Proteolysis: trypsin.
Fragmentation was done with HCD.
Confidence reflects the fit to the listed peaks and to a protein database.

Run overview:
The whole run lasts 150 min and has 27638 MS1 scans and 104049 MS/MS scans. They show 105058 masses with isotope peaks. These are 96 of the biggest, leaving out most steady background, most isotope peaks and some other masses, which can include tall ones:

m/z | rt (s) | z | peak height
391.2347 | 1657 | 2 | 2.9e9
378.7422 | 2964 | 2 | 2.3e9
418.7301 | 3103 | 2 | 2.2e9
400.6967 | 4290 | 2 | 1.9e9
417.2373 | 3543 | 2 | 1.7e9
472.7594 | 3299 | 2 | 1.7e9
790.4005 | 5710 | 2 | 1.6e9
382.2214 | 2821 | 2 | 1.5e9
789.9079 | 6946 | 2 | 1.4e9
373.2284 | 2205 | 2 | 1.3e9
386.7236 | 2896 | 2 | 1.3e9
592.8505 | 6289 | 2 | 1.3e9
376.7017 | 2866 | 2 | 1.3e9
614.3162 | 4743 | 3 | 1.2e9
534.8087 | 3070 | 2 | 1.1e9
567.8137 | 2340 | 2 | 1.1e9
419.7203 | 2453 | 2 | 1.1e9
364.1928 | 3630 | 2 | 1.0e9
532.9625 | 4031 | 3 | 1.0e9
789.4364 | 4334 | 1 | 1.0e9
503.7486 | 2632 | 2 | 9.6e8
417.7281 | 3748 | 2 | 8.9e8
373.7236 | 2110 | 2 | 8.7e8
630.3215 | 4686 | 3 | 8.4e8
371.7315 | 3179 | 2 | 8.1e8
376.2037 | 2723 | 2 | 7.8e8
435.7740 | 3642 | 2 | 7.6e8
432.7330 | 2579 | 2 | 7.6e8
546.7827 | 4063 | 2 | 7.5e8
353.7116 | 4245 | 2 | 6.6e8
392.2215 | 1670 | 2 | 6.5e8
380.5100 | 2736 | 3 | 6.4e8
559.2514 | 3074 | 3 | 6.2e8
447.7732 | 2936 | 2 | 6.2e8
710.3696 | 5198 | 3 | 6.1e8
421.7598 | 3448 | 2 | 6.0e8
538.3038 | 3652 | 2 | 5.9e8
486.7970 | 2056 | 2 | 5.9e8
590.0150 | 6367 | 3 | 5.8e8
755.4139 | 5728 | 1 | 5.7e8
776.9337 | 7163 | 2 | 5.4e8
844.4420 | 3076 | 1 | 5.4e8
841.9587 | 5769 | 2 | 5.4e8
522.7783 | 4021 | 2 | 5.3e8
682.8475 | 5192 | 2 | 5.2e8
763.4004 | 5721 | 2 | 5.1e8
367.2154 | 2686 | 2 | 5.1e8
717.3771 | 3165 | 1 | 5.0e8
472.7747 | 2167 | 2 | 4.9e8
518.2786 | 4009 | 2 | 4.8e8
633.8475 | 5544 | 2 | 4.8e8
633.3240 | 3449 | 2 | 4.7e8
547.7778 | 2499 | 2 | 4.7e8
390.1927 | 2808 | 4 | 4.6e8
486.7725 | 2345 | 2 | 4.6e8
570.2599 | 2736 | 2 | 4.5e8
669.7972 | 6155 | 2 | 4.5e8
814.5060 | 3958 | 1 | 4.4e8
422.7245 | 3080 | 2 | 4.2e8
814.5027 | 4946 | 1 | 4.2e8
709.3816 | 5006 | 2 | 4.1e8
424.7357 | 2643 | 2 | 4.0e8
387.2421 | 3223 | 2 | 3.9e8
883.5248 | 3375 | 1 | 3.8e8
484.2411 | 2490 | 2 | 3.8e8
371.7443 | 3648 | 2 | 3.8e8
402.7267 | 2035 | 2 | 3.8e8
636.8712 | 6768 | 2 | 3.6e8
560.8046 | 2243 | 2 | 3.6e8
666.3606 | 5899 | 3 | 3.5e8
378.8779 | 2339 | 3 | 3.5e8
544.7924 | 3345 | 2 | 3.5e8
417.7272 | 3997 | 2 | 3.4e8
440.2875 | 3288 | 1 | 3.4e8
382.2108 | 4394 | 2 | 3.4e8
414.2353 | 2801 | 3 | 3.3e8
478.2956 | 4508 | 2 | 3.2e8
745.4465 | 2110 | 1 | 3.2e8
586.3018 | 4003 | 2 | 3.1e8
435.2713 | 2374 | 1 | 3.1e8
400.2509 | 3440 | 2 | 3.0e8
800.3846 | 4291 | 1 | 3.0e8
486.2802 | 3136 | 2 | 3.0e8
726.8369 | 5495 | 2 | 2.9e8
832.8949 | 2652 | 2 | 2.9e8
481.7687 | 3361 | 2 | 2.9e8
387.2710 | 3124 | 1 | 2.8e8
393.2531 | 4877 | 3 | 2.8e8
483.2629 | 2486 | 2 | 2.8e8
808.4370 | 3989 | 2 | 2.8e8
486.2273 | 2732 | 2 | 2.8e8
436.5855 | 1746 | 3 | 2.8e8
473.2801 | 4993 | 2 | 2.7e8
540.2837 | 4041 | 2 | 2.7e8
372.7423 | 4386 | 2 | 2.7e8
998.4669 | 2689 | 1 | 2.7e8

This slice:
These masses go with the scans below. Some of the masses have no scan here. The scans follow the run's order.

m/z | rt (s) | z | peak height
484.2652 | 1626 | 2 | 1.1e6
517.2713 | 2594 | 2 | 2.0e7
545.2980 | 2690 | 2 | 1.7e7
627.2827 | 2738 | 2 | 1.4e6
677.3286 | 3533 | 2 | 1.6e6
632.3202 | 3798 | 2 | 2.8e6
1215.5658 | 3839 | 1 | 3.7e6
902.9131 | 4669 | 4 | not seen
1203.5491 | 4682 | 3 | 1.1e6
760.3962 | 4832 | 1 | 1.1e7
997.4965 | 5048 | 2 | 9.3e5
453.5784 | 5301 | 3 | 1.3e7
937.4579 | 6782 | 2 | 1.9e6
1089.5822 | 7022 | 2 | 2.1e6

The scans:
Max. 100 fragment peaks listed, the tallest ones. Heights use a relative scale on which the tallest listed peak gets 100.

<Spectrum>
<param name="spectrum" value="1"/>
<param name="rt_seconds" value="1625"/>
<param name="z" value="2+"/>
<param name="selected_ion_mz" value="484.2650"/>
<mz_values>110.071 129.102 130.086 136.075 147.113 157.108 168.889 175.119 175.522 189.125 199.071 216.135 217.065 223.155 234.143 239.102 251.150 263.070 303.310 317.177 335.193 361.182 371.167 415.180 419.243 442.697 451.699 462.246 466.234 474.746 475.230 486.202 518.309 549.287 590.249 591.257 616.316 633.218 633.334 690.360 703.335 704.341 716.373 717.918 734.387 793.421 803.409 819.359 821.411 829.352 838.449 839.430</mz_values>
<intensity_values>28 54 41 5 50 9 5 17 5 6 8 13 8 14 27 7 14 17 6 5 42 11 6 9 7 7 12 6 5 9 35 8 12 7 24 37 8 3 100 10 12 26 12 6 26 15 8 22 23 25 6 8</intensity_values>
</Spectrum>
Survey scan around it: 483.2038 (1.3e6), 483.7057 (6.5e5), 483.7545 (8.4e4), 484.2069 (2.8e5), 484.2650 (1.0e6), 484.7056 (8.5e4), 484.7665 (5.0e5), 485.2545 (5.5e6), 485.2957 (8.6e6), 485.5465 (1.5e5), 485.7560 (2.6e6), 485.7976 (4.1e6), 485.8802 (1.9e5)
Fragment assignments:
  147.113 y1 +K
  234.143 y2 +S
  335.193 y3 +T
  549.287 y5 +VD
  419.243 b3 +RYV
  518.309 b4 +V
  633.334 b5 +D
  317.177 b5++
  734.387 b6 +T
  821.411 b7 +S
  129.102 y1-H2O
  130.086 y1-NH3
  216.135 y2-H2O
  793.421 y7-H2O
  616.316 b5-NH3
  716.373 b6-H2O
  803.409 b7-H2O
  136.075 imm Y
Plausible peptides:
1. RYVVDTSK	98%

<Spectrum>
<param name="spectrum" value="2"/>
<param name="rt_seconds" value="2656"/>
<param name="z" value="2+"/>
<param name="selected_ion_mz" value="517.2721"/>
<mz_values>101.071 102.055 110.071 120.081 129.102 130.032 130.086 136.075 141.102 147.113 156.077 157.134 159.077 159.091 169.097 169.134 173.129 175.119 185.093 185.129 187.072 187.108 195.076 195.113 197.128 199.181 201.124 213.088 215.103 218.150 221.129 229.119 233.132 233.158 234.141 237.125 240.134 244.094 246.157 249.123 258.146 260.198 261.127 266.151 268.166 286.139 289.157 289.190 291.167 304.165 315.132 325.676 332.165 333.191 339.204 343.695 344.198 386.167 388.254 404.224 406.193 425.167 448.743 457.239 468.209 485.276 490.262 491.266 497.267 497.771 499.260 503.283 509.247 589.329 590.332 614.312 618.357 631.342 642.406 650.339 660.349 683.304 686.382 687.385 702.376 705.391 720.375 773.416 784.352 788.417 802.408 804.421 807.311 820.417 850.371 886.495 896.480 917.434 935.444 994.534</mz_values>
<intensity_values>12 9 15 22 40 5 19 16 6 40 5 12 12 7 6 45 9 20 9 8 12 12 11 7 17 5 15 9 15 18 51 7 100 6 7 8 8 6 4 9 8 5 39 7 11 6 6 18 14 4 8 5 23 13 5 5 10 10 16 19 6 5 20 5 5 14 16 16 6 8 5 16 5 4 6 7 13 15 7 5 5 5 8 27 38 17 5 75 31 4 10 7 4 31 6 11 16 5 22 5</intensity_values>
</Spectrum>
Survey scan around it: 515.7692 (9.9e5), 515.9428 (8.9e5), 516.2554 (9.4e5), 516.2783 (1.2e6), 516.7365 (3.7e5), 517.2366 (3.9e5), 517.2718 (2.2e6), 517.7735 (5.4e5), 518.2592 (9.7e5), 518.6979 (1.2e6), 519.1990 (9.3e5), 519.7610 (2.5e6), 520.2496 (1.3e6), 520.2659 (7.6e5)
Fragment assignments:
  147.113 y1 +K
  218.150 y2 +A
  289.190 y3 +A
  388.254 y4 +V
  503.283 y5 +D
  631.342 y6 +Q
  702.376 y7 +A
  773.416 y8 +A
  886.495 y9 +L
  261.127 b2 +M[Oxidation]L
  332.165 b3 +A
  129.102 y1-H2O
  130.086 y1-NH3
  201.124 y2-NH3
  485.276 y5-H2O
  614.312 y6-NH3
  197.128 b2-CH4SO
  268.166 b3-CH4SO
  339.204 b4-CH4SO
  233.132 a2
  304.165 a3
  286.139 internal DVA
  315.132 internal AQD
  386.167 internal AAQD
  101.071 imm Q
Plausible peptides:
1. M[Oxidation]LAAQDVAAK	99%

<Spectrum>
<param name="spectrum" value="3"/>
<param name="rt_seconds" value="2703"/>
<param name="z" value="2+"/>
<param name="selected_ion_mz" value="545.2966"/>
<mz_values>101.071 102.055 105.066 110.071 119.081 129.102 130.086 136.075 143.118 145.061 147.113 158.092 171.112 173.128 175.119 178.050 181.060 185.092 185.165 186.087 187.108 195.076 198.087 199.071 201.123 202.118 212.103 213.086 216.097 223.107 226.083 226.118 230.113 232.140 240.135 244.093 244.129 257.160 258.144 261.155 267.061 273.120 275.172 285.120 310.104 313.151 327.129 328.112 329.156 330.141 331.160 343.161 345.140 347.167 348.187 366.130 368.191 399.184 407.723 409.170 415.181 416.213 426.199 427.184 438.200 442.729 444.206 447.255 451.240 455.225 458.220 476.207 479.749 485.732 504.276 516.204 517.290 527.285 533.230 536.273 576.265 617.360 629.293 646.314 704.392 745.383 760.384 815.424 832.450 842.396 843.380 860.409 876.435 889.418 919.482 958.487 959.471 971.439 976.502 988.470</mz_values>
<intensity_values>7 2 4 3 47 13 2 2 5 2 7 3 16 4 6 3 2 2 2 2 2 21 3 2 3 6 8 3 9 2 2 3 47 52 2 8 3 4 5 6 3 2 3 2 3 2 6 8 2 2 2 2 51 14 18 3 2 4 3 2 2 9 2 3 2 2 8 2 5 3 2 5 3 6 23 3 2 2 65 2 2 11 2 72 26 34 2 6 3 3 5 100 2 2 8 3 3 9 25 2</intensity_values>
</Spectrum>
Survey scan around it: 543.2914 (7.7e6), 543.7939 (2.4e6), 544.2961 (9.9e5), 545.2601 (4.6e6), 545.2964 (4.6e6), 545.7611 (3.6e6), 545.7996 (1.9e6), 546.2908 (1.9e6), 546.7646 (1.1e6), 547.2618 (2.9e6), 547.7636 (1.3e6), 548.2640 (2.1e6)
Fragment assignments:
  147.113 y1 +K
  261.155 y2 +N
  348.187 y3 +S
  447.255 y4 +V
  504.276 y5 +G
  617.360 y6 +L
  704.392 y7 +S
  832.450 y8 +Q
  919.482 y9 +S
  976.502 y10 +G
  171.112 b2 +LG
  258.144 b3 +S
  129.102 y1-H2O
  130.086 y1-NH3
  244.129 y2-NH3
  331.160 y3-NH3
  815.424 y8-NH3
  407.723 y8-H2O++
  451.240 y9-H2O++
  958.487 y10-H2O
  959.471 y10-NH3
  479.749 y10-H2O++
  240.135 b3-H2O
  368.191 b4-H2O
  455.225 b5-H2O
  143.118 a2
  273.120 internal GSQ
  416.213 internal SQSL
  101.071 imm Q
Plausible peptides:
1. LGSQSLGVSNK	99%

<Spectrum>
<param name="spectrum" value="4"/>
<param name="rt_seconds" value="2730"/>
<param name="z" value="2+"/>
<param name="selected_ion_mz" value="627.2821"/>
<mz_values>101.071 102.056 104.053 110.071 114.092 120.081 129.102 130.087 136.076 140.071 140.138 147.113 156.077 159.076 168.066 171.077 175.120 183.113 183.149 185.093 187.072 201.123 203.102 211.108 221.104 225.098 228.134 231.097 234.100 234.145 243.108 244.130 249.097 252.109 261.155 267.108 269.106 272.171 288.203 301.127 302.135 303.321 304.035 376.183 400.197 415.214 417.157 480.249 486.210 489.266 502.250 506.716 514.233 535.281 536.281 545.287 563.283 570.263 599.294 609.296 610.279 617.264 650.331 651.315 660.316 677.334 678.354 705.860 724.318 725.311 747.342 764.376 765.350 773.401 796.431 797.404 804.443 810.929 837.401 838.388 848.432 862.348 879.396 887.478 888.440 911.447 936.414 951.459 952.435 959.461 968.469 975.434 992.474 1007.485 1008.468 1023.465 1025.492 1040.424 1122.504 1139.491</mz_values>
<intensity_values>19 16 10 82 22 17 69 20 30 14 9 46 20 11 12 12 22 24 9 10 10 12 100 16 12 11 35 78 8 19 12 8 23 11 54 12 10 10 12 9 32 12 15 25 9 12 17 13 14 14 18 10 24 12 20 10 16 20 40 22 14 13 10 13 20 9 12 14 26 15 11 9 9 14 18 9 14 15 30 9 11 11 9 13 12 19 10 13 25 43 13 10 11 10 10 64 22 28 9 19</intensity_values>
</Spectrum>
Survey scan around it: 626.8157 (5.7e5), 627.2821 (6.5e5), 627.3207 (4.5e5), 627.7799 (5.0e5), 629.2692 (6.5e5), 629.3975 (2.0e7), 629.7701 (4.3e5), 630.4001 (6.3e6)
Fragment assignments:
  147.113 y1 +K
  234.145 y2 +S
  480.249 y4 +M[Oxidation]V
  609.296 y5 +E
  724.318 y6 +D
  837.401 y7 +I
  952.435 y8 +D
  1023.465 y9 +A
  231.097 b2 +TE
  302.135 b3 +A
  417.157 b4 +D
  129.102 y1-H2O
  130.087 y1-NH3
  660.316 y6-CH4SO
  773.401 y7-CH4SO
  203.102 a2
  102.056 imm E
  104.053 imm M
Plausible peptides:
1. TEADIDEM[Oxidation]VSK	99%

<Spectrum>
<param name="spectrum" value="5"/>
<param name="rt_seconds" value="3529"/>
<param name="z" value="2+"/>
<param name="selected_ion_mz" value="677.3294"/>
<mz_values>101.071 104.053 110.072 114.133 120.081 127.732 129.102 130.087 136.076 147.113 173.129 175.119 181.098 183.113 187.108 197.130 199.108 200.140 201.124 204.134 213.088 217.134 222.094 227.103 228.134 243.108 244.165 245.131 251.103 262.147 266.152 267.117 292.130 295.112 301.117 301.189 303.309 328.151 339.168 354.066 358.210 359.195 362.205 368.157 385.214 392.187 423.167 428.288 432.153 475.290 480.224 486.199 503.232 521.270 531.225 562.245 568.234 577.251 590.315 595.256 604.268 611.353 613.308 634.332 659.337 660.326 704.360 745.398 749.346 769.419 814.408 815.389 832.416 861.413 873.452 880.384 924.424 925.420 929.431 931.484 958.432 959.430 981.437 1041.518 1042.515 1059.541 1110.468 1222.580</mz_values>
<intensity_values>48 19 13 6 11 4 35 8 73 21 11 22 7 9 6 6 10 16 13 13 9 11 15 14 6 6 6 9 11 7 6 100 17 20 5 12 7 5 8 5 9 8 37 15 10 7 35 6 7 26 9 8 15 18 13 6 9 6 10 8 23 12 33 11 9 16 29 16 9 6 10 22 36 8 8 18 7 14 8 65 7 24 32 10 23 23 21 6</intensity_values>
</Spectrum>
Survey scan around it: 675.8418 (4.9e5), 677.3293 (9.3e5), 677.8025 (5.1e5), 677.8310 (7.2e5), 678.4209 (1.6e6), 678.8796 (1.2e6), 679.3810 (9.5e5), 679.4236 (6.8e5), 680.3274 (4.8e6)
Fragment assignments:
  147.113 y1 +K
  204.134 y2 +G
  362.205 y4 +GT
  475.290 y5 +I
  590.315 y6 +D
  704.360 y7 +N
  832.416 y8 +Q
  931.484 y9 +V
  1059.541 y10 +Q
  295.112 b2 +MY
  423.167 b3 +Q
  129.102 y1-H2O
  130.087 y1-NH3
  187.108 y2-NH3
  814.408 y8-H2O
  815.389 y8-NH3
  1042.515 y10-NH3
  521.270 y10-H2O++
  267.117 a2
  200.140 internal QV-CO
  228.134 internal QV
  243.108 internal QN
  292.130 internal YQ
  101.071 imm Q
  104.053 imm M
  136.076 imm Y
Plausible peptides:
1. MYQVQNDIGTGK	99%

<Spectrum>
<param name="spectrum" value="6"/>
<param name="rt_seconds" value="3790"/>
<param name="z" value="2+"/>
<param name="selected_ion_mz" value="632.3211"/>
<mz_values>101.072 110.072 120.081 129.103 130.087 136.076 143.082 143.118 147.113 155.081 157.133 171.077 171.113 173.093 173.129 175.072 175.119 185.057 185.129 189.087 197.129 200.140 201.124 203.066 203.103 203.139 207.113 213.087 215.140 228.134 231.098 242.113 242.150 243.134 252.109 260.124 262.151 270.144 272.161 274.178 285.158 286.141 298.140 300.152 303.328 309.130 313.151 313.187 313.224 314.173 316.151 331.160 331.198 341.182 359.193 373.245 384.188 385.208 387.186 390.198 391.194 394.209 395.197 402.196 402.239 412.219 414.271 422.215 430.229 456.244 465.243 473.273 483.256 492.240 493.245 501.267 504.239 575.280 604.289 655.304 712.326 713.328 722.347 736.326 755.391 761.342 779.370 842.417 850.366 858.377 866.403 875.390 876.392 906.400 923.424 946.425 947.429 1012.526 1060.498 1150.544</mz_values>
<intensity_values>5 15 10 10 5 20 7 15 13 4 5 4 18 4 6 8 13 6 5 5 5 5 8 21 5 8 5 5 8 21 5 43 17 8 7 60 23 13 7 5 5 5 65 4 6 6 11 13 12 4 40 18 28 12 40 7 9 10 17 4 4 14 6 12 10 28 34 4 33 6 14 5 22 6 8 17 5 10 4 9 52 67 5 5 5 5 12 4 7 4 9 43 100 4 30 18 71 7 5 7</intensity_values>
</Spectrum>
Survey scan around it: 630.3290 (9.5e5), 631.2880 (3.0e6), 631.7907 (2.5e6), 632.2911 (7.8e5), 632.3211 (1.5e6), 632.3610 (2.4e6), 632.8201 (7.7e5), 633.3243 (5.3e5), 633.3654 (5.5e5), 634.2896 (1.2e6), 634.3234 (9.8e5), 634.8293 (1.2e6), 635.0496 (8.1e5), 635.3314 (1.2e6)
Fragment assignments:
  147.113 y1 +K
  390.198 y3 +NE
  504.239 y4 +N
  575.280 y5 +A
  722.347 y6 +F
  779.370 y7 +G
  866.403 y8 +S
  923.424 y9 +G
  1150.544 y12 +GGL
  171.113 b2 +LG
  228.134 b3 +G
  129.103 y1-H2O
  130.087 y1-NH3
  906.400 y9-NH3
  143.118 a2
  200.140 a3
  120.081 imm F
Plausible peptides:
1. LGGLGSGFANNEK	90%

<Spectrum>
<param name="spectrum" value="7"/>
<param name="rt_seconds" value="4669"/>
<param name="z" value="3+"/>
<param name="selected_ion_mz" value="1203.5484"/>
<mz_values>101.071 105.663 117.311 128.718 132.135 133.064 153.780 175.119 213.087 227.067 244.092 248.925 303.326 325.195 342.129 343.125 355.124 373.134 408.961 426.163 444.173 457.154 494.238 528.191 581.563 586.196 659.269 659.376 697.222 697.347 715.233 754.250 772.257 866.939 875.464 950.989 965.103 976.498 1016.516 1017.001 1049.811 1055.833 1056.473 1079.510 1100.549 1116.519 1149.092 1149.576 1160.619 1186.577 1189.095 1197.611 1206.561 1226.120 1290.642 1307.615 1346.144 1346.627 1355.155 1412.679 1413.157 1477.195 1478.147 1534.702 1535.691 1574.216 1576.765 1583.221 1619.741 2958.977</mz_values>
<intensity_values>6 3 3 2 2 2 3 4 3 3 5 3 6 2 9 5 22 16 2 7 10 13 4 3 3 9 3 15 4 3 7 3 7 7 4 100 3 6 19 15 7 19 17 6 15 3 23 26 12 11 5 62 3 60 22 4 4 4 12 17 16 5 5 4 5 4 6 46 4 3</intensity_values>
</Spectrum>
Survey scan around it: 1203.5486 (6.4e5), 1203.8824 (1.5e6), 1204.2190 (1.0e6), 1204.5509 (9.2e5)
Fragment assignments:
  175.119 y1 +R
  659.376 y7
  875.464 y9 +TD
  976.498 y10 +T
  1576.765 y16
  866.939 y17++ +R
  950.989 y19++ +PA
  1016.516 y20++ +M
  1100.549 y22++ +PA
  1149.092 y23++ +P
  1197.611 y24++ +P
  1226.120 y25++ +G
  1290.642 y26++ +E
  1355.155 y27++ +E
  1412.679 y28++ +D
  1477.195 y29++ +E
  1534.702 y30++ +D
  1583.221 y31++ +P
  1079.510 y32+++ +A
  373.134 b3 +EDQ
  444.173 b4 +A
  1189.095 y24-NH3++
  1346.144 y27-H2O++
  1346.627 y27-NH3++
  1574.216 y31-H2O++
  227.067 b2-H2O
  355.124 b3-H2O
  426.163 b4-H2O
  1056.473 b20-H2O++
  213.087 internal PD
  244.092 internal DQ
  342.129 internal PDE
  457.154 internal PDED
  586.196 internal PDEDE
  101.071 imm Q
Plausible peptides:
1. EDQAPDEDEEGPPPAMPARPTATTETTDATAAAVR	99%

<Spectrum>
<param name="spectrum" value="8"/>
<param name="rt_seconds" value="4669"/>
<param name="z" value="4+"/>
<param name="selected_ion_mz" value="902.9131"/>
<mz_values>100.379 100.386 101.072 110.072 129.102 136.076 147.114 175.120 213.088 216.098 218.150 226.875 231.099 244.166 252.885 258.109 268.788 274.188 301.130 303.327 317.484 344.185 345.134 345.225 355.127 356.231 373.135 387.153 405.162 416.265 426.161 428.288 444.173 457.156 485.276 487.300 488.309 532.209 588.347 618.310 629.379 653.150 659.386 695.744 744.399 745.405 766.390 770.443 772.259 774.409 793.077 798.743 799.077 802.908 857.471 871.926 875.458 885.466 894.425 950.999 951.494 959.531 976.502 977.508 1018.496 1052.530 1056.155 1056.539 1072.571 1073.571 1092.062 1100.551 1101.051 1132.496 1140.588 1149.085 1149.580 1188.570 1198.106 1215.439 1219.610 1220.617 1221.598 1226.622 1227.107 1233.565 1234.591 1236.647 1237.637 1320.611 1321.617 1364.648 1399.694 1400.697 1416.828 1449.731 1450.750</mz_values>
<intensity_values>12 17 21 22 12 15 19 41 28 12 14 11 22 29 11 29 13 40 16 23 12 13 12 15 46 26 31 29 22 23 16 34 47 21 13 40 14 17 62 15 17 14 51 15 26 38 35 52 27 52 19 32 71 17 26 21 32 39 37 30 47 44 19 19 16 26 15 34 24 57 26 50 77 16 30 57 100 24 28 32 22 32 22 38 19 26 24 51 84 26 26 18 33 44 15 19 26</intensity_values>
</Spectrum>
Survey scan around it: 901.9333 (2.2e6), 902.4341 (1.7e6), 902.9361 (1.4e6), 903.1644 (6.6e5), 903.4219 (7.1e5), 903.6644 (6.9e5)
Same neutral mass as scan 7, at another charge and at about the same time. Recurring here: scan 7's b4, y1, y7, y9, y10, y19++, y22++ and y23++.
Fragment assignments:
  175.120 y1 +R
  274.188 y2 +V
  345.225 y3 +A
  416.265 y4 +A
  487.300 y5 +A
  588.347 y6 +T
  659.386 y7 +A
  774.409 y8 +D
  875.458 y9 +T
  976.502 y10 +T
  950.999 y19++
  1100.551 y22++ +PAM
  1149.085 y23++ +P
  766.390 y23+++
  798.743 y24+++ +P
  373.135 b3 +EDQ
  444.173 b4 +A
  1215.439 b11
  355.127 b3-H2O
  426.161 b4-H2O
  457.156 internal PDED
  101.072 imm Q
  799.077 y24+++ 13C
  951.494 y19++ 13C
  977.508 y10 13C
  1101.051 y22++ 13C
  1149.580 y23++ 13C
Plausible peptides:
1. EDQAPDEDEEGPPPAMPARPTATTETTDATAAAVR	90%

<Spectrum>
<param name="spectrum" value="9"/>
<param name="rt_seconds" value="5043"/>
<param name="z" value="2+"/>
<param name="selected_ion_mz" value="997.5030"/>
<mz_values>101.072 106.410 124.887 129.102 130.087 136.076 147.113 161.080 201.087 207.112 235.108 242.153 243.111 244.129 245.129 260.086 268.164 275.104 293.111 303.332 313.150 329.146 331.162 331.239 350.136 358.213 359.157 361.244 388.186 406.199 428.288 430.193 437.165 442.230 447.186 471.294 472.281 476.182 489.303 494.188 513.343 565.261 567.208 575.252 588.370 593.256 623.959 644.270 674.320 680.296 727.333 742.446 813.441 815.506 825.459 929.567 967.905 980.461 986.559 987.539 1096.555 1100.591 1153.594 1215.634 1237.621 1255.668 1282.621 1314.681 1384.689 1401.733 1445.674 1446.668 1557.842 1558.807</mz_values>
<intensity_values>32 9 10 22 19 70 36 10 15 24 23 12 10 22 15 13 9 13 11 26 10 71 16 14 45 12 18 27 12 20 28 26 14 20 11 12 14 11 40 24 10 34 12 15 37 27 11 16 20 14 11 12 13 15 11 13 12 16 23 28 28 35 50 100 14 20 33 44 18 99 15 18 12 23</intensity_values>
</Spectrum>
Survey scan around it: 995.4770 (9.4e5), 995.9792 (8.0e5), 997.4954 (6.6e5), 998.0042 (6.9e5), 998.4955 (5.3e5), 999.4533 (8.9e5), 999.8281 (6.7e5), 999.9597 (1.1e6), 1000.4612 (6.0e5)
Fragment assignments:
  147.113 y1 +K
  361.244 y3 +TI
  489.303 y4 +Q
  588.370 y5 +V
  815.506 y7 +NL
  986.559 y9 +GN
  1215.634 y11 +DN
  1401.733 y13 +SV
  235.108 b2 +YA
  350.136 b3 +D
  437.165 b4 +S
  494.188 b5 +G
  593.256 b6 +V
  680.296 b7 +S
  129.102 y1-H2O
  130.087 y1-NH3
  471.294 y4-H2O
  472.281 y4-NH3
  476.182 b5-H2O
  575.252 b6-H2O
  207.112 a2
  565.261 a6
  244.129 internal SGV
  260.086 internal DSG
  329.146 internal VDN
  331.162 internal SGVS
  359.157 internal DSGV
  101.072 imm Q
  136.076 imm Y
Plausible peptides:
1. YADSGVSVDNGNNLVQTIK	90%

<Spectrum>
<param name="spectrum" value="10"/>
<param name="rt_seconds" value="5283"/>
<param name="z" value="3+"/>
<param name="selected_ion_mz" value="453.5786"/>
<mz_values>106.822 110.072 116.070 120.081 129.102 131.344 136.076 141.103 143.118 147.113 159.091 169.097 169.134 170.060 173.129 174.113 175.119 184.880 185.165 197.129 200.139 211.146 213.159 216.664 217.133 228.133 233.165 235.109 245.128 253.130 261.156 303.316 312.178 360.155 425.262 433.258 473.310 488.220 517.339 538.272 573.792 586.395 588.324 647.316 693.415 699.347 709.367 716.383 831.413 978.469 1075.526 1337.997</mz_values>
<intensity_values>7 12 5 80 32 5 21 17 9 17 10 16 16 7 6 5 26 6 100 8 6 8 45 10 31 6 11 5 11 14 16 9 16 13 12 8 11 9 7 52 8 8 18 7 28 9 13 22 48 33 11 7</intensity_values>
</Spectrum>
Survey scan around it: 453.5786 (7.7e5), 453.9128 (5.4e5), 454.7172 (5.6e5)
Fragment assignments: -
Plausible peptides: none found

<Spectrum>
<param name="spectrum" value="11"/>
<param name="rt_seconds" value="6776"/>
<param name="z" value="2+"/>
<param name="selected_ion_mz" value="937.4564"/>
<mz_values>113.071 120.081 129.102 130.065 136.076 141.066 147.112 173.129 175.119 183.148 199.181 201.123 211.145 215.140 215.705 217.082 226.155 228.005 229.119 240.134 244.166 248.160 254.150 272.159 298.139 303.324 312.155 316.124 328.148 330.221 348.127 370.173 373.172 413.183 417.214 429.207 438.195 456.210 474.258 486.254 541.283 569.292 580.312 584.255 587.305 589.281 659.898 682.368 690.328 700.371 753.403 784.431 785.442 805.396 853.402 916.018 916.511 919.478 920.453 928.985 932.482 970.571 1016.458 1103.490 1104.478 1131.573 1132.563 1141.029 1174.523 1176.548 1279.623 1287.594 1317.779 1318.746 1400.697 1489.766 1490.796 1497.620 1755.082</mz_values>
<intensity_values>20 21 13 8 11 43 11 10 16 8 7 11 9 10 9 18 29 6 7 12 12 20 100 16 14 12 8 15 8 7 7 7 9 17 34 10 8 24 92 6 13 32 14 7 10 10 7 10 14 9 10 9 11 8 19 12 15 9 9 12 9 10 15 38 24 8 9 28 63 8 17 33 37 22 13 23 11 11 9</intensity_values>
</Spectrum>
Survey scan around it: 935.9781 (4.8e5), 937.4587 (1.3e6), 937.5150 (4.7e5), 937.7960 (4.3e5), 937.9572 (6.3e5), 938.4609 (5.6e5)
Fragment assignments:
  147.112 y1 +K
  248.160 y2 +T
  474.258 y4 +PE
  589.281 y5 +D
  690.328 y6 +T
  853.402 y7 +Y
  1016.458 y8 +Y
  1103.490 y9 +S
  1174.523 y10 +A
  1287.594 y11 +I
  1400.697 y12 +L
  217.082 b2 +DT
  373.172 b4 +VG
  587.305 b6 +TL
  129.102 y1-H2O
  298.139 b3-H2O
  456.210 b5-H2O
  569.292 b6-H2O
  682.368 b7-H2O
  753.403 b8-H2O
  254.150 internal GTL-H2O
  272.159 internal GTL
  328.148 internal PET
  136.076 imm Y
Plausible peptides:
1. DTVGTLIASYYTDPETK	99%

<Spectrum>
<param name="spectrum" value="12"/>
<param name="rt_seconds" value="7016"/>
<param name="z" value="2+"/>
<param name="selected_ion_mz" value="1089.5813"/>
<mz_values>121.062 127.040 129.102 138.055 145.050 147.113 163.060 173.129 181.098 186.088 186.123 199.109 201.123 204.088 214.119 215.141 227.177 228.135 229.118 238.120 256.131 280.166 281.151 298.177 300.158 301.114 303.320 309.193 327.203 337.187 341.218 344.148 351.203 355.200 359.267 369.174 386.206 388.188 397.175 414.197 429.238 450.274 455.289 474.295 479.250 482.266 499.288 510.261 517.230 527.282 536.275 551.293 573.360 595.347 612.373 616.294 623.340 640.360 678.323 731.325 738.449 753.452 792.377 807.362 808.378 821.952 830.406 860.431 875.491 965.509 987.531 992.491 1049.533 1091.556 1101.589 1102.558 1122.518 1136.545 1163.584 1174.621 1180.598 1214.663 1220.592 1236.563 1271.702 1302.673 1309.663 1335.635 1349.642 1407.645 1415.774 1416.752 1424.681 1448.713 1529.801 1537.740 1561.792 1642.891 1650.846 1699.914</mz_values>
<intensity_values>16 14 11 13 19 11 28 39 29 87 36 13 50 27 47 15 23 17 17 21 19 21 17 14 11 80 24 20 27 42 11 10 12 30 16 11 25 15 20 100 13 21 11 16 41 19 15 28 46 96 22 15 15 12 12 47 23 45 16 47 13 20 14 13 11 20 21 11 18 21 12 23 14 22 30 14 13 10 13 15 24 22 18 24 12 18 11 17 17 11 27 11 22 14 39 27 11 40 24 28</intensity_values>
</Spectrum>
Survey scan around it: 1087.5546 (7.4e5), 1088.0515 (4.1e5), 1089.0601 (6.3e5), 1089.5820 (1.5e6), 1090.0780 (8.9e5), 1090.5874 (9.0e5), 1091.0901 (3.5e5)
Fragment assignments:
  281.151 y2 +VY
  479.250 y4 +PT
  536.275 y5 +G
  201.123 b2 +TV
  429.238 b4 +LD
  738.449 b7 +PLV
  875.491 b8 +H
  1174.621 b11 +QGN
  1302.673 b12 +Q
  1415.774 b13 +L
  1529.801 b14 +N
  1642.891 b15 +L
  821.952 b15++
  1699.914 b16 +G
  987.531 y9-NH3
  173.129 a2
Plausible peptides:
1. TVLDPLVHQGNQLNLGPTVY	99%

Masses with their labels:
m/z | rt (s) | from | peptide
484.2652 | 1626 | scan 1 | RYVVDTSK
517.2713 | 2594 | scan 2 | M[Oxidation]LAAQDVAAK
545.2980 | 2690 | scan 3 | LGSQSLGVSNK
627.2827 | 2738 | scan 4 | TEADIDEM[Oxidation]VSK
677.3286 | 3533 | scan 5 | MYQVQNDIGTGK
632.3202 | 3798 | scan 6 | LGGLGSGFANNEK
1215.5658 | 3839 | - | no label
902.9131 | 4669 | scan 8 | EDQAPDEDEEGPPPAMPARPTATTETTDATAAAVR
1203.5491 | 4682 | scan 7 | EDQAPDEDEEGPPPAMPARPTATTETTDATAAAVR
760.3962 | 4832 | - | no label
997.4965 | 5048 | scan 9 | YADSGVSVDNGNNLVQTIK
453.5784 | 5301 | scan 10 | no label
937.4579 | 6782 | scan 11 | DTVGTLIASYYTDPETK
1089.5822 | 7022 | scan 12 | TVLDPLVHQGNQLNLGPTVY